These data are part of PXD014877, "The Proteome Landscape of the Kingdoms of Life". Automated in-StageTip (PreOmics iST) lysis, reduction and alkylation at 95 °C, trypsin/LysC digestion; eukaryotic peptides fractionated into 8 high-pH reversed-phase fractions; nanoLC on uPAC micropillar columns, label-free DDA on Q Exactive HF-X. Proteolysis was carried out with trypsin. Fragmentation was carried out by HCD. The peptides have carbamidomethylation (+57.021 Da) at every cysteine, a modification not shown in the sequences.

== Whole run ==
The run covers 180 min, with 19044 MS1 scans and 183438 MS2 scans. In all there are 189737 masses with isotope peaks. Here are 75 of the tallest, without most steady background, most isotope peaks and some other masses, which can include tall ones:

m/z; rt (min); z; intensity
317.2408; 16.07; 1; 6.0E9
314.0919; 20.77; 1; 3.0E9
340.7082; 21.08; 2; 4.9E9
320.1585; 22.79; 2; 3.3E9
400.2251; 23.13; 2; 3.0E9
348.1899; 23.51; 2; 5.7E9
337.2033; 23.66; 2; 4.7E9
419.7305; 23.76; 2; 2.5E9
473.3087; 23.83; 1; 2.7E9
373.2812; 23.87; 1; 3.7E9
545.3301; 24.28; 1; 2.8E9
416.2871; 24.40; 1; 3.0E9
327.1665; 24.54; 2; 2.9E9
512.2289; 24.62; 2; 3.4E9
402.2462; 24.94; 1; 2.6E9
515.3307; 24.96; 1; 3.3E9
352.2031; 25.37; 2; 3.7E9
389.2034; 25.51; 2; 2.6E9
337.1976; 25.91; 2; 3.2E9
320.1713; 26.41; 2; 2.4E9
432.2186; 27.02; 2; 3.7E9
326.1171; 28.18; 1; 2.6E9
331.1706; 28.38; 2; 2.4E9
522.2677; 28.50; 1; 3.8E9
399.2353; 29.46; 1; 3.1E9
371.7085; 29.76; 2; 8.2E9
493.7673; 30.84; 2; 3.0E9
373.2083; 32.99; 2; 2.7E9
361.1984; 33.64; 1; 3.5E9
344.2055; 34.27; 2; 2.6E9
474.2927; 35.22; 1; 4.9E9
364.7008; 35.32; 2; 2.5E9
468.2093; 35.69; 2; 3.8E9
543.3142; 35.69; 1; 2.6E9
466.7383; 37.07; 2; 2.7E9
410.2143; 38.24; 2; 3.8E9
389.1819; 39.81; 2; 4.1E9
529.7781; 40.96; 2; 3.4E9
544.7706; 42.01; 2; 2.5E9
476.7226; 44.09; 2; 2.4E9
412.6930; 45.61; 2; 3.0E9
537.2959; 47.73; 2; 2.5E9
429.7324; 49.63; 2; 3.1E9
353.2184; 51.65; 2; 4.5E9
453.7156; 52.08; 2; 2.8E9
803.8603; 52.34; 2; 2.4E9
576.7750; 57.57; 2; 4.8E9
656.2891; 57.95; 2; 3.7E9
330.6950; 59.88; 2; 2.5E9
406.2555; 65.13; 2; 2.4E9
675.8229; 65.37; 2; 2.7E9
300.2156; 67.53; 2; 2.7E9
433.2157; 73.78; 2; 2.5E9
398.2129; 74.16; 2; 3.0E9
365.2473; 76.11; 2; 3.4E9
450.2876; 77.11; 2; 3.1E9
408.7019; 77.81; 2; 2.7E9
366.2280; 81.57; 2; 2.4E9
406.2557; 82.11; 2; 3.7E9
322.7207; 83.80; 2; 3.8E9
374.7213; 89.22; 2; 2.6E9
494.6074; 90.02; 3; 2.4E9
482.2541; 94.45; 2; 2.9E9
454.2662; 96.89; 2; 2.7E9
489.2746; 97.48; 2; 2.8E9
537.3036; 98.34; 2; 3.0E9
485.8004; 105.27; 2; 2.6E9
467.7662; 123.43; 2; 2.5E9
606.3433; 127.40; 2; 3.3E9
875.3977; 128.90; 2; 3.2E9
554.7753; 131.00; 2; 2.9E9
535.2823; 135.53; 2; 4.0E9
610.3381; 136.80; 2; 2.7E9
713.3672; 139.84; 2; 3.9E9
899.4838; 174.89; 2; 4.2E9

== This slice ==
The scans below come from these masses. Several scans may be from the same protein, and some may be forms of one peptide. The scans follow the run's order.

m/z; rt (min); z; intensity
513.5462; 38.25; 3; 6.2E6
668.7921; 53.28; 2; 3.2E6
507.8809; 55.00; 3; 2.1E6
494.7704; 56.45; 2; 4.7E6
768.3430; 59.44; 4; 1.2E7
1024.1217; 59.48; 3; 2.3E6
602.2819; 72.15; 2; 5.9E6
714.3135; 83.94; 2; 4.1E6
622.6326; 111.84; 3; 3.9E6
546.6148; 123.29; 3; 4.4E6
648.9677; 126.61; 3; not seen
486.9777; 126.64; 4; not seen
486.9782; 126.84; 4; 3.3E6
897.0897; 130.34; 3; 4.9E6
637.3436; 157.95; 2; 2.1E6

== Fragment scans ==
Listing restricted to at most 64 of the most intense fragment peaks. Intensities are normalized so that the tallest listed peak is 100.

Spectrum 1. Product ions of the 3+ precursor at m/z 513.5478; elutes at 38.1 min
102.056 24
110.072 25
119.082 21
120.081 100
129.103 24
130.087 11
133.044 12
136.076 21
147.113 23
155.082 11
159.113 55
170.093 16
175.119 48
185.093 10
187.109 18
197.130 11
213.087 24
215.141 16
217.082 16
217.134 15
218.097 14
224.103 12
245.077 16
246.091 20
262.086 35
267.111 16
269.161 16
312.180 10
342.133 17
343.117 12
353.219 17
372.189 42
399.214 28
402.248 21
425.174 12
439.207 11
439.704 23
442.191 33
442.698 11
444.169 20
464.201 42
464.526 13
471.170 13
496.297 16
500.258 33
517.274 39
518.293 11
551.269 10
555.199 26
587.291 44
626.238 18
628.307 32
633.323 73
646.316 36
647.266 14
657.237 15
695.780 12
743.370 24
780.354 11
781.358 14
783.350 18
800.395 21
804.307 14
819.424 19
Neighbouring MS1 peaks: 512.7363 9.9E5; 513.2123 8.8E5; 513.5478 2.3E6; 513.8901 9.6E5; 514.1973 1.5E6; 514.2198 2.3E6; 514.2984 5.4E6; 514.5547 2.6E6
Top hit: FPDEEGEM(ox)STSHR selected as M+1
Match confidence: 99%
Source protein: Leucine-rich repeat and WD repeat-containing protein 1 (LRWD1, A0A8V1AHE4)
Peak annotations: E immonium (102.056), H immonium (110.072), F immonium (120.081), y1 (175.119), a2 (217.134), y2 (312.180), int. PDE (342.133), y3 (399.214), int. PDEE (471.170), y4 (500.258), y5 (587.291), y11++ (647.266), int. PDEEGE (657.237), y12++ (695.780), b7 (804.307)

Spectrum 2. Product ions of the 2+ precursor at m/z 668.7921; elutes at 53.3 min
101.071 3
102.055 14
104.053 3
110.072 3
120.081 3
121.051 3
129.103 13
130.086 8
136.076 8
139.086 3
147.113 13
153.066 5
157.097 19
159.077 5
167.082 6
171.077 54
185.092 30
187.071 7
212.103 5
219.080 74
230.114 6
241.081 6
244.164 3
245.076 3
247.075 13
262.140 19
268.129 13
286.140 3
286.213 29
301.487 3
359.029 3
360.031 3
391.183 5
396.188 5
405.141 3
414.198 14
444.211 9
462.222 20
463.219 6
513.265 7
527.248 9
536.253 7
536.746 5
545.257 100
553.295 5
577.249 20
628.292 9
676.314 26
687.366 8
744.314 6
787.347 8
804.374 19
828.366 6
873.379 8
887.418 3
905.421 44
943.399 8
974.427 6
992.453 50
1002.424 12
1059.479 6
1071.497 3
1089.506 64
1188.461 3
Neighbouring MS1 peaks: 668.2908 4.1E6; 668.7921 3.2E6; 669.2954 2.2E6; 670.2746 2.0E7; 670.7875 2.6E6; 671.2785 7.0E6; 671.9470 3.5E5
Top hit: DMPSTQVDAEDK selected as M+1
Match confidence: 99%
Source protein: NEDD4-binding protein 1 (N4BP1, Q5ZLE9)
Peak annotations: Q immonium (101.071), E immonium (102.055), M immonium (104.053), y1-H2O (129.103), y1-NH3 (130.086), y1 (147.113), int. PS-CO (157.097), int. DA-CO (159.077), int. PS-H2O (167.082), int. PS (185.092), int. DA (187.071), int. TQ-H2O (212.103), a2 (219.080), int. TQ (230.114), int. ED (245.076), b2 (247.075), y2 (262.140), int. PST-H2O (268.129), int. PST (286.140), y3 (391.183), int. PSTQ (414.198), y4-H2O (444.211), y4 (462.222), int. PSTQV (513.265), y10-H2O++ (536.253), y10-NH3++ (536.746), y10++ (545.257), y5 (577.249), int. PSTQVD (628.292), y6 (676.314), y7-NH3 (787.347), y7 (804.374), y8-H2O (887.418), y8 (905.421), y9 (992.453), y10-H2O (1071.497), y10 (1089.506)

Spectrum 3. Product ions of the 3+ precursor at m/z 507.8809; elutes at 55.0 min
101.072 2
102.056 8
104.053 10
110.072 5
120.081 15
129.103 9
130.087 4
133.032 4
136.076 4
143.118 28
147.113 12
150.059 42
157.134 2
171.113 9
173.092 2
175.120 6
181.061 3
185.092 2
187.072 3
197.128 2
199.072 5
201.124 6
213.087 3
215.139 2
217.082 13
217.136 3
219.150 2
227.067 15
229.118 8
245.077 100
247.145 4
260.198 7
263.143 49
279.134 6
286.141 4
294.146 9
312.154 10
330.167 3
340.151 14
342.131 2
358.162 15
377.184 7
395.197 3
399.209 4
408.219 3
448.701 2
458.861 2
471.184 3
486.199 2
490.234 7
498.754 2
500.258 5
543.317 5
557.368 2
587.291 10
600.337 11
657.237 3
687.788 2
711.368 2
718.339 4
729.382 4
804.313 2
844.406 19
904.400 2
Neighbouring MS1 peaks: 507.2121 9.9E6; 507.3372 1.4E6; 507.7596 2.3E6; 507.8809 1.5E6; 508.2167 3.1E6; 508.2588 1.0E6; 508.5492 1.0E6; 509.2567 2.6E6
Top hit: FPDEEGEMSTSHR
Match confidence: 90%
Source protein: Leucine-rich repeat and WD repeat-containing protein 1 (LRWD1, A0A8V1AHE4)
Peak annotations: E immonium (102.056), M immonium (104.053), H immonium (110.072), F immonium (120.081), y1 (175.120), a2 (217.136), y5++ (294.146), y3 (399.209), y12+++ (458.861), b4-H2O (471.184), y4 (500.258), y5 (587.291), y12++ (687.788), y6 (718.339), b7 (804.313), y8 (904.400)

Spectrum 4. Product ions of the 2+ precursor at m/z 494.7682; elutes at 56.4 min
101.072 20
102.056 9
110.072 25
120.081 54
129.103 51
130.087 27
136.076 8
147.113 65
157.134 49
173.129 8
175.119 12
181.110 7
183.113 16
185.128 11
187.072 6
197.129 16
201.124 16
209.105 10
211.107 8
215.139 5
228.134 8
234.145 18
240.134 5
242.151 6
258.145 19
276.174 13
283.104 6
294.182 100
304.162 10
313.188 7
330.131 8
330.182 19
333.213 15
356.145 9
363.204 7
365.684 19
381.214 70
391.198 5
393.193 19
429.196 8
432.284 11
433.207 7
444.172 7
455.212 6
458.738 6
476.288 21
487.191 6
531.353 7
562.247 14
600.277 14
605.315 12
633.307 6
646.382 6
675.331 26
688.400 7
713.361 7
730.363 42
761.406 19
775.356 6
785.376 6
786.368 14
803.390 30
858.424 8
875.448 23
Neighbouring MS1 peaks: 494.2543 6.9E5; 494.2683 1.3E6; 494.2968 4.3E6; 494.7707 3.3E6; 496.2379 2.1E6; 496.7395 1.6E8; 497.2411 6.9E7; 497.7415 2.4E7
Top hit: LNDDVVVSK
Match confidence: 99%
Source protein: Leucine-rich repeat and WD repeat-containing protein 1 (LRWD1, A0A8V1AHE4)
Peak annotations: y1-H2O (129.103), y1-NH3 (130.087), y1 (147.113), b2-NH3 (211.107), b2 (228.134), y2 (234.145), y3 (333.213), y4 (432.284), y5 (531.353), y6 (646.382), y7 (761.406), y8-NH3 (858.424), y8 (875.448)

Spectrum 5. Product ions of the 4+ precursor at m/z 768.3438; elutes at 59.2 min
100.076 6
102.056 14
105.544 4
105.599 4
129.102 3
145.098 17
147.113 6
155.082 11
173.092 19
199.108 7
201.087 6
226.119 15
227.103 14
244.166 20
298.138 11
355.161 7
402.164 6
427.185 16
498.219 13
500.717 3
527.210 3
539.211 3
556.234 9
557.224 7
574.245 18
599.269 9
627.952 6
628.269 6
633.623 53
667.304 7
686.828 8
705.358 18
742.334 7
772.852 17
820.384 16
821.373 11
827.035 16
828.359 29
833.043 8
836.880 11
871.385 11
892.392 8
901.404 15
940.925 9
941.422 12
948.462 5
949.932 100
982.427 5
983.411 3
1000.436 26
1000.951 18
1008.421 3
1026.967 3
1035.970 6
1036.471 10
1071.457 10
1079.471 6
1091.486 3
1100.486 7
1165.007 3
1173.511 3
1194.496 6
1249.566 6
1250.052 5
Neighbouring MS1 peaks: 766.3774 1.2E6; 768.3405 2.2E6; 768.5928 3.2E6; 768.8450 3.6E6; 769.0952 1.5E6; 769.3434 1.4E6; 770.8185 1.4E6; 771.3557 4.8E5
Top hit: ATASNEPAEEATPEQGDEGTHKN(deam)GEQFPK
Match confidence: 98%
Source protein: Leucine-rich repeat and WD repeat-containing protein 1 (LRWD1, A0A8V1AHE4)
Peak annotations: E immonium (102.056), y1-H2O (129.102), a2 (145.098), y1 (147.113), b2-H2O (155.082), b2 (173.092), int. TP (199.108), int. AE (201.087), b3-H2O (226.119), int. EP (227.103), y2 (244.166), int. EPA (298.138), int. PEQ (355.161), int. ASNE (402.164), int. EPAE (427.185), int. PAEEA (498.219), int. PEQGD (527.210), b6-H2O (556.234), b6-NH3 (557.224), b6 (574.245), int. PAEEAT (599.269), y17+++ (633.623), y18+++ (667.304), y12++ (686.828), y6 (705.358), b8 (742.334), y14++ (772.852), y7 (820.384), y15-NH3++ (828.359), y23+++ (833.043), y15++ (836.880), b9 (871.385), y16-H2O++ (892.392), y16++ (901.404), y17-H2O++ (940.925), y17-NH3++ (941.422), y17++ (949.932), y19-H2O++ (1026.967), y19++ (1035.970), y19++ isotope (1036.471), b11 (1071.457), y20-H2O++ (1091.486), y20++ (1100.486), y21++ (1165.007)

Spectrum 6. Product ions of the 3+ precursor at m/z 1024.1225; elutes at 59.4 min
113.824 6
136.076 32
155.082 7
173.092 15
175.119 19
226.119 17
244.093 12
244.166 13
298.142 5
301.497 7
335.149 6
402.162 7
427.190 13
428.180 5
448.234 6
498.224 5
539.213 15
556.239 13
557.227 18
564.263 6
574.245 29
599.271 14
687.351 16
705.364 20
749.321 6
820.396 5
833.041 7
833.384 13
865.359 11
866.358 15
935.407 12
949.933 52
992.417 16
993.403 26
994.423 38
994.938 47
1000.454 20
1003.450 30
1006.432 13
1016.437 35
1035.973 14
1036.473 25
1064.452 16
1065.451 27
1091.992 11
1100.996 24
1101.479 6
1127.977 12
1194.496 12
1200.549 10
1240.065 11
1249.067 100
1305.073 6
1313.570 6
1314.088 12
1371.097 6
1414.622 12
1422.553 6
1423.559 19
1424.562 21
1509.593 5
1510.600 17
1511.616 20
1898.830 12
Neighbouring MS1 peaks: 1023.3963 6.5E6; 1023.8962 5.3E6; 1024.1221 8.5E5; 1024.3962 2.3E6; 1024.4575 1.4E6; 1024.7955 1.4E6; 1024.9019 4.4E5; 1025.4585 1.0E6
The same neutral mass as scan 5, at another charge and at about the same time. Shared peaks include scan 5's b2, b6, y2, y6, y7, y17++ and y19++.
Top hit: ATASNEPAEEATPEQGDEGTHKN(deam)GEQFPK
Match confidence: 85%
Alternative assignments: another sequence or form (15%)
Source protein: Leucine-rich repeat and WD repeat-containing protein 1 (LRWD1, A0A8V1AHE4)
Peak annotations: b2-H2O (155.082), b2 (173.092), b3-H2O (226.119), y2 (244.166), int. EPA (298.142), int. ASNE (402.162), b5-H2O (427.190), b5-NH3 (428.180), b6-H2O (556.239), b6-NH3 (557.227), b6 (574.245), int. PAEEAT (599.271), y6-H2O (687.351), y6 (705.364), y7 (820.396), y17++ (949.933), y18++ (1000.454), y19++ (1035.973), y19++ isotope (1036.473), y20-NH3++ (1091.992), y22++ (1200.549), y23-H2O++ (1240.065), y23++ (1249.067), y24-NH3++ (1305.073), y24++ (1313.570), y17 (1898.830)

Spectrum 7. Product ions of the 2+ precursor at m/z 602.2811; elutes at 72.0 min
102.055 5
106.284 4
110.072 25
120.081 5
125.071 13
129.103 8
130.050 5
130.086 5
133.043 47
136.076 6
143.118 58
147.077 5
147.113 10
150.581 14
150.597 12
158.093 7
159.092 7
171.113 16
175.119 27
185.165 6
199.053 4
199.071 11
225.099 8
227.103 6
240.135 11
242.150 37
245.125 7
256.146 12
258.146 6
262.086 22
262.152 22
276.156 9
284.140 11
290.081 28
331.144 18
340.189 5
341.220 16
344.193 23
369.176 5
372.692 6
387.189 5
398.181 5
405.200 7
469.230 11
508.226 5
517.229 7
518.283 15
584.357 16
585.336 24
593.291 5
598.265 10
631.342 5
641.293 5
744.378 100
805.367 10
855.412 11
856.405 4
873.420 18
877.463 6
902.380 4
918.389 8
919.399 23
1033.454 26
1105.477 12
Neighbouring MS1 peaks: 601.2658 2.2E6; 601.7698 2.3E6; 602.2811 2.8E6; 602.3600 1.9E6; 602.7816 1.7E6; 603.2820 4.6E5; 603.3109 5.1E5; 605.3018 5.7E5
Top hit: GLCEPELEEK
Match confidence: 90%
Alternative assignments: GICEPELEEK (5%)
The I/L forms fit the peaks equally well.
Source protein: NEDD4-binding protein 1 (N4BP1, Q5ZLE9)
Peak annotations under the best match: E immonium (102.055), y1-H2O (129.103), y1-NH3 (130.086), C(cam) immonium (133.043), a2 (143.118), y1 (147.113), b2 (171.113), y2-H2O (258.146), y2 (276.156), b3 (331.144), int. PEL (340.189), y6++ (372.692), y3-H2O (387.189), y3 (405.200), int. EPEL (469.230), y8-H2O++ (508.226), y8++ (517.229), y4 (518.283), y6 (744.378), y7-H2O (855.412), y7 (873.420), y8 (1033.454)

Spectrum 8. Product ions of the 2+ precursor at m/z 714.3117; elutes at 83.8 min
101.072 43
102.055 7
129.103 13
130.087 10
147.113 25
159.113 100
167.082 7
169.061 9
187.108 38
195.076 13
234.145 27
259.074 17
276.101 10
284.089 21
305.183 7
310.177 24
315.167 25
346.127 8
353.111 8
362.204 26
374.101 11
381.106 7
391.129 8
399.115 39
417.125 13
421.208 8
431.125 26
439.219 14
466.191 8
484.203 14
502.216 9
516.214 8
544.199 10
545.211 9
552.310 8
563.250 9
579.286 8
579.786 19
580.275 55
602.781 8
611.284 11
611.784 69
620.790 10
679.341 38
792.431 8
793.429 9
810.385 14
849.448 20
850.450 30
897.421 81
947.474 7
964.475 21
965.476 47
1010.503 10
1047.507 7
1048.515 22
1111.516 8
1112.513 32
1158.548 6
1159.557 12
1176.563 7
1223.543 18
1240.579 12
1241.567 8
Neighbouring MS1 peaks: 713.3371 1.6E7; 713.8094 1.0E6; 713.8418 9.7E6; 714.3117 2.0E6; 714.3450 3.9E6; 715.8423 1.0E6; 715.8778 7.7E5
Top hit: EGDDISEEIEYK selected as M+1
Match confidence: 90%
Source protein: NEDD4-binding protein 1 (N4BP1, Q5ZLE9)
Peak annotations: a1 (102.055), y1-H2O (129.103), y1-NH3 (130.087), y1 (147.113), b2-H2O (169.061), b3-H2O (284.089), y2 (310.177), int. SEE (346.127), b4-H2O (399.115), b4 (417.125), y3-H2O (421.208), y3 (439.219), y4 (552.310), y10-H2O++ (611.784), y10++ (620.790), y6 (810.385), y7 (897.421), y8 (1010.503), y10-NH3 (1223.543)

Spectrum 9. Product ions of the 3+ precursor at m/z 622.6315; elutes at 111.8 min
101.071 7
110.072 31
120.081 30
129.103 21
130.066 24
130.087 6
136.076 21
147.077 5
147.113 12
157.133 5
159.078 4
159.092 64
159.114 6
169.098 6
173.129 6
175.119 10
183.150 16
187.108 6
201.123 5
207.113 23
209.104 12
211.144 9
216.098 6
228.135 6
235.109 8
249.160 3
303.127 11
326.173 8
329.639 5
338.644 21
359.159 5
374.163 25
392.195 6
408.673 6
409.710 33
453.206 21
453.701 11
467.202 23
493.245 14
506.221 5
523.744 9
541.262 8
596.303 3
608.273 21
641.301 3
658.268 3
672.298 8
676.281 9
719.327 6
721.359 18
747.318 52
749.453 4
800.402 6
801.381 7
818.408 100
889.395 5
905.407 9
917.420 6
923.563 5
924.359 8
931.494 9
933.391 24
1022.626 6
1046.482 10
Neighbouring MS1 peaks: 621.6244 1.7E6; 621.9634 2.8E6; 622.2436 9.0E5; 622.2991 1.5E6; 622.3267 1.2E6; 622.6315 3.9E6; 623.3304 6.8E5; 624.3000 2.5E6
Top hit: AHGDHSAAWLPLDTNMK selected as M+2
Match confidence: 99%
Source protein: NEDD4-binding protein 1 (N4BP1, Q5ZLE9)
Peak annotations: H immonium (110.072), y1-H2O (129.103), y1-NH3 (130.087), y1 (147.113), int. SA (159.078), W immonium (159.092), int. LP-CO (183.150), b2 (209.104), int. LP (211.144), int. TN (216.098), b6++ (303.127), int. PLD (326.173), b7-H2O++ (329.639), b7++ (338.644), b8++ (374.163), y3 (392.195), y7++ (409.710), b9++ (467.202), y4 (493.245), b10++ (523.744), int. PLDTN (541.262), y5 (608.273), b7-H2O (658.268), b7 (676.281), a8 (719.327), y6 (721.359), b8 (747.318), y7-H2O (800.402), y7-NH3 (801.381), y7 (818.408), a9 (905.407), y8 (931.494), b9 (933.391), b10 (1046.482)

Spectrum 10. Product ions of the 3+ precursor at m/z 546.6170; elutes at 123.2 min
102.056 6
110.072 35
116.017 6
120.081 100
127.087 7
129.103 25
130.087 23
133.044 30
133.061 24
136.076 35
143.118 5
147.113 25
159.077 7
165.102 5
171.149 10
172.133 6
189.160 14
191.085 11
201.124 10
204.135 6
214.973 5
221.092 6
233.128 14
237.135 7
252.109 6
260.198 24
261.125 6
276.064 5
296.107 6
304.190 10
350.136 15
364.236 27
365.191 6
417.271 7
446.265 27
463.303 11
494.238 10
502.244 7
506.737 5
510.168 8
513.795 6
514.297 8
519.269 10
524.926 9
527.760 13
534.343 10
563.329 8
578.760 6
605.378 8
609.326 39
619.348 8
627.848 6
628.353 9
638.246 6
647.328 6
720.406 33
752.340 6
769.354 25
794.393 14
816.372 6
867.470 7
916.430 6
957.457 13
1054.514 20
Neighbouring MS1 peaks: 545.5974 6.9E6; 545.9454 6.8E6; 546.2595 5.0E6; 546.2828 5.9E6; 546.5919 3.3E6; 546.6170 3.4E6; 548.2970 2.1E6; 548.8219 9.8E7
Top hit: LIHVAADFCYGEIK selected as M+2
Match confidence: 90%
Source protein: Leucine-rich repeat and WD repeat-containing protein 1 (LRWD1, A0A8V1AHE4)
Peak annotations: E immonium (102.056), H immonium (110.072), F immonium (120.081), y1-H2O (129.103), y1-NH3 (130.087), C(cam) immonium (133.044), Y immonium (136.076), y1 (147.113), int. YG (221.092), int. HV (237.135), y2 (260.198), int. YGE (350.136), b3 (364.236), y4 (446.265), b4 (463.303), int. CYGE (510.168), b5 (534.343), y10-NH3++ (578.760), b6 (605.378), y5 (609.326), b7 (720.406), y6-NH3 (752.340), y6 (769.354), b8 (867.470), y7 (916.430)

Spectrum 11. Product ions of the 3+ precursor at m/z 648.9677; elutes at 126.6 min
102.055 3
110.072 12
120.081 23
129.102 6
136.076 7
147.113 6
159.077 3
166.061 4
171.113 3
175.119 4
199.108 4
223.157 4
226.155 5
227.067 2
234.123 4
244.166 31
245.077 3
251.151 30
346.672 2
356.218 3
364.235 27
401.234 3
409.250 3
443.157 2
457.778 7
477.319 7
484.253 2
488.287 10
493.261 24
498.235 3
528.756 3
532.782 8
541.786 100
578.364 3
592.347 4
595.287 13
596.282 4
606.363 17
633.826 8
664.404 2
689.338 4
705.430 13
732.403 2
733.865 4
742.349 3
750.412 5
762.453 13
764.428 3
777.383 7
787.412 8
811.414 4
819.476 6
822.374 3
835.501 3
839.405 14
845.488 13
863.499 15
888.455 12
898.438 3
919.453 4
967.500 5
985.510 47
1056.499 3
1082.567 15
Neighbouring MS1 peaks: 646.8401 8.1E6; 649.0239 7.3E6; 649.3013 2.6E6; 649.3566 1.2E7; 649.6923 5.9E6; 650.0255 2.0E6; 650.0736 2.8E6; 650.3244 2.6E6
Top hit: EDFSAEPLHFLQCHSK
Match confidence: 90%
Source protein: Leucine-rich repeat and WD repeat-containing protein 1 (LRWD1, A0A8V1AHE4)
Peak annotations: a1 (102.055), H immonium (110.072), F immonium (120.081), y1-H2O (129.102), y1 (147.113), b2-H2O (227.067), b2 (245.077), y8++ (528.756), y10++ (633.826), y11-H2O++ (689.338), y12++ (733.865), y13++ (777.383), y7 (919.453), y8 (1056.499)
Further peaks fit a co-eluting peptide: LHIIEVGTPPTGNQPFPK (3+), giving y2 (244.166), b2 (251.151), b3 (364.235), b4 (477.319), y4 (488.287), b5 (606.363), b6 (705.430), b7 (762.453), y7 (787.412), b8 (863.499), y8 (888.455), y9 (985.510), y10 (1082.567)

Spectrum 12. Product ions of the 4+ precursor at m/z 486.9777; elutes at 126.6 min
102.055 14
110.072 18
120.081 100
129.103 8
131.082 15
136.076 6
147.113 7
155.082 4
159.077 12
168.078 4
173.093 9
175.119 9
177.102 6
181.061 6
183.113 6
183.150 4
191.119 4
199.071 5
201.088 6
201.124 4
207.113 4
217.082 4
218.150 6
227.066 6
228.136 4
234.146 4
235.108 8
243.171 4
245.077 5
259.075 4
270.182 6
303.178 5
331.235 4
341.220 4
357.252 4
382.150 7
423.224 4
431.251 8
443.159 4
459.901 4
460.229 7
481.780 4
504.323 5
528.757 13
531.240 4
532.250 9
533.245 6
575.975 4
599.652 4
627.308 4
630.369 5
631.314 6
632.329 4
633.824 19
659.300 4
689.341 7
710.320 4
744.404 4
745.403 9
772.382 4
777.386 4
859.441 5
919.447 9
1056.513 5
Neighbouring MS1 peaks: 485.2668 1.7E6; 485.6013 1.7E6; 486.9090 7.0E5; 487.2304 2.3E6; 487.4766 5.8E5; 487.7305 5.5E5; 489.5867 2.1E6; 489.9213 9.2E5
The same neutral mass as scan 11, at another charge and at about the same time. Shared peaks include that scan's b2, y1, y7, y8, y8++, y10++ and y13++.
Top hit: EDFSAEPLHFLQCHSK
Match confidence: 99%
Source protein: Leucine-rich repeat and WD repeat-containing protein 1 (LRWD1, A0A8V1AHE4)
Peak annotations: a1 (102.055), H immonium (110.072), F immonium (120.081), y1-H2O (129.103), int. SA-CO (131.082), y1 (147.113), int. SA (159.077), int. AE-CO (173.093), y3-H2O++ (177.102), int. AE (201.088), int. FS-CO (207.113), a2 (217.082), b2-H2O (227.066), y2 (234.146), int. FS (235.108), b2 (245.077), y7++ (460.229), y8++ (528.757), y4 (531.240), y10++ (633.824), y5 (659.300), y11-H2O++ (689.341), y6 (772.382), y13++ (777.386), y7 (919.447), y8 (1056.513)

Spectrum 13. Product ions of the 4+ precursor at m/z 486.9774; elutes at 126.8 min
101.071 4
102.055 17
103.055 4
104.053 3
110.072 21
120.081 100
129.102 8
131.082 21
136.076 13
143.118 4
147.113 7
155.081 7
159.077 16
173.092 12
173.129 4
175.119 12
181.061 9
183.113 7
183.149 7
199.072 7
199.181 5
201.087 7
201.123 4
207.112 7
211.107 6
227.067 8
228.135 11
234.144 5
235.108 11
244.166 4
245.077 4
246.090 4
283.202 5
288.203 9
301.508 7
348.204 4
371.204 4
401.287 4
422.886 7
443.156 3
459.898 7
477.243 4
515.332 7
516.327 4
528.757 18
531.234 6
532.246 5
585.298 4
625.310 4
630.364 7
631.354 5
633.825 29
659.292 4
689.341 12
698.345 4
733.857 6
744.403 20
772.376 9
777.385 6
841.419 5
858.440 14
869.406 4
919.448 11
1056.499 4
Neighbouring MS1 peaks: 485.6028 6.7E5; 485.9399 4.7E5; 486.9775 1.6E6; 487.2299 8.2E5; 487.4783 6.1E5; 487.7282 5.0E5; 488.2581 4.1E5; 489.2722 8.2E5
Same neutral mass as scan 11, in a different charge state and at about the same time. Shared peaks include scan 11's b2, y1, y7, y8, y8++, y10++, y12++ and y13++.
Top hit: EDFSAEPLHFLQCHSK
Match confidence: 99%
Source protein: Leucine-rich repeat and WD repeat-containing protein 1 (LRWD1, A0A8V1AHE4)
Peak annotations: Q immonium (101.071), a1 (102.055), H immonium (110.072), F immonium (120.081), y1-H2O (129.102), int. SA-CO (131.082), y1 (147.113), int. SA (159.077), int. AE-CO (173.092), int. AE (201.087), int. FS-CO (207.112), b2-H2O (227.067), y2 (234.144), int. FS (235.108), b2 (245.077), int. PLH (348.204), y3 (371.204), y10+++ (422.886), int. EPLH (477.243), y8++ (528.757), y4 (531.234), y9++ (585.298), y10-NH3++ (625.310), y10++ (633.825), y5 (659.292), y11-H2O++ (689.341), y11++ (698.345), y12++ (733.857), y6 (772.376), y13++ (777.385), y7 (919.448), y8 (1056.499)

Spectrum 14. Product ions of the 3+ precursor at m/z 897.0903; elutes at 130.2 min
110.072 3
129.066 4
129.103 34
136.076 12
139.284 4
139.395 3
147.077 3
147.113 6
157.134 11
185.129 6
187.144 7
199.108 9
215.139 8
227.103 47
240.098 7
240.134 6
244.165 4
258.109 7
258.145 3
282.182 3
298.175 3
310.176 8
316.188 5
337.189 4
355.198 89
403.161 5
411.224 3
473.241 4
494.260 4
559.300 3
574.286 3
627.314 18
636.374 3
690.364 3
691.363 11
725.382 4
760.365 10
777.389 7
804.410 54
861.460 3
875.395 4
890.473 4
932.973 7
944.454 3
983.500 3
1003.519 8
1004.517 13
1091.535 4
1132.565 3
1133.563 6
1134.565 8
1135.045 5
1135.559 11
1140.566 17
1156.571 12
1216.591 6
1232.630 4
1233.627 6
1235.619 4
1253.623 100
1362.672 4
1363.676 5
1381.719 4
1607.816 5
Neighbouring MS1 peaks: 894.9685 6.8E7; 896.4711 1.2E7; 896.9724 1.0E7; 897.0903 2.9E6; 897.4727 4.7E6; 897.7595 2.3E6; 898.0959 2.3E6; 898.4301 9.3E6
Top hit: EQYSSETPLFMHVPNPASSSQQPK
Match confidence: 90%
Source protein: NEDD4-binding protein 1 (N4BP1, Q5ZLE9)
Peak annotations: H immonium (110.072), y1-H2O (129.103), Y immonium (136.076), y1 (147.113), b2-H2O (240.098), y2 (244.165), b2 (258.109), y3-NH3 (355.198), b3-H2O (403.161), int. PLFMHV (725.382), y17++ (932.973), y18++ (983.500), y20++ (1091.535), y21++ (1135.045), y11 (1140.566), y22++ (1216.591)

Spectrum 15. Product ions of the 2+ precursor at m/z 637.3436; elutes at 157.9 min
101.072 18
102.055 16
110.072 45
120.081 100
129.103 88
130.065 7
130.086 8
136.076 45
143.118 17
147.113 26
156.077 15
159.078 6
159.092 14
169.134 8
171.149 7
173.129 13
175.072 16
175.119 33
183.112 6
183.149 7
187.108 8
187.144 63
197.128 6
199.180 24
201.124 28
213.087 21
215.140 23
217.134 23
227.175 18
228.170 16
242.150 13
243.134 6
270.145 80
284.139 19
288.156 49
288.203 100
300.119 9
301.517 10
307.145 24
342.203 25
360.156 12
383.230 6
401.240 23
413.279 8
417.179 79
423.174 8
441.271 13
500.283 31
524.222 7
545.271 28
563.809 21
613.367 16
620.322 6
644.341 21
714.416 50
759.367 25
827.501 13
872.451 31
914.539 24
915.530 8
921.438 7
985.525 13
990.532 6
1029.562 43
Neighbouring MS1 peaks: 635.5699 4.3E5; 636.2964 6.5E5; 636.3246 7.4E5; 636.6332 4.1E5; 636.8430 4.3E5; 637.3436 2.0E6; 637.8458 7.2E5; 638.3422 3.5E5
Top hit: FPN(deam)SLTLPDLR
Match confidence: 99%
Source protein: Leucine-rich repeat and WD repeat-containing protein 1 (LRWD1, A0A8V1AHE4)
Peak annotations: F immonium (120.081), y1 (175.119), a2 (217.134), y2 (288.203), int. PN(deam)S (300.119), b3 (360.156), y4 (500.283), y10++ (563.809), y5 (613.367), y6 (714.416), y7 (827.501), y8 (914.539), y9 (1029.562)

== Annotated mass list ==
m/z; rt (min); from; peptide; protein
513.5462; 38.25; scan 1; FPDEEGEM(ox)STSHR selected as M+1; LRWD1
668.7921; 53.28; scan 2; DMPSTQVDAEDK selected as M+1; N4BP1
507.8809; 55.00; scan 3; FPDEEGEMSTSHR; LRWD1
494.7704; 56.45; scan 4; LNDDVVVSK; LRWD1
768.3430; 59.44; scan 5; ATASNEPAEEATPEQGDEGTHKN(deam)GEQFPK; LRWD1
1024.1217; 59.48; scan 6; ATASNEPAEEATPEQGDEGTHKN(deam)GEQFPK; LRWD1
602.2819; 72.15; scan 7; GLCEPELEEK; N4BP1
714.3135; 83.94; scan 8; EGDDISEEIEYK selected as M+1; N4BP1
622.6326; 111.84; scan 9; AHGDHSAAWLPLDTNMK selected as M+2; N4BP1
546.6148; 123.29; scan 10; LIHVAADFCYGEIK selected as M+2; LRWD1
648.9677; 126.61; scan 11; EDFSAEPLHFLQCHSK; LRWD1
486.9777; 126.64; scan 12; EDFSAEPLHFLQCHSK; LRWD1
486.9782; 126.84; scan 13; EDFSAEPLHFLQCHSK; LRWD1
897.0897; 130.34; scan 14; EQYSSETPLFMHVPNPASSSQQPK; N4BP1
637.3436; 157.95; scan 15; FPN(deam)SLTLPDLR; LRWD1

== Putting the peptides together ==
- Scans 1, 3, 4, 5, 6, 10, 11, 12, 13 and 15: 6 peptides of Leucine-rich repeat and WD repeat-containing protein 1 (LRWD1, A0A8V1AHE4). These scans cover residues 230-240, 460-488, 524-539, 638-651, 751-763 and 770-778 of its 917 residues.
- Scans 2, 7, 8, 9 and 14: 5 peptides of NEDD4-binding protein 1 (N4BP1, Q5ZLE9). These scans cover residues 87-96, 355-366, 467-478, 833-856 and 859-875 of its 931 residues.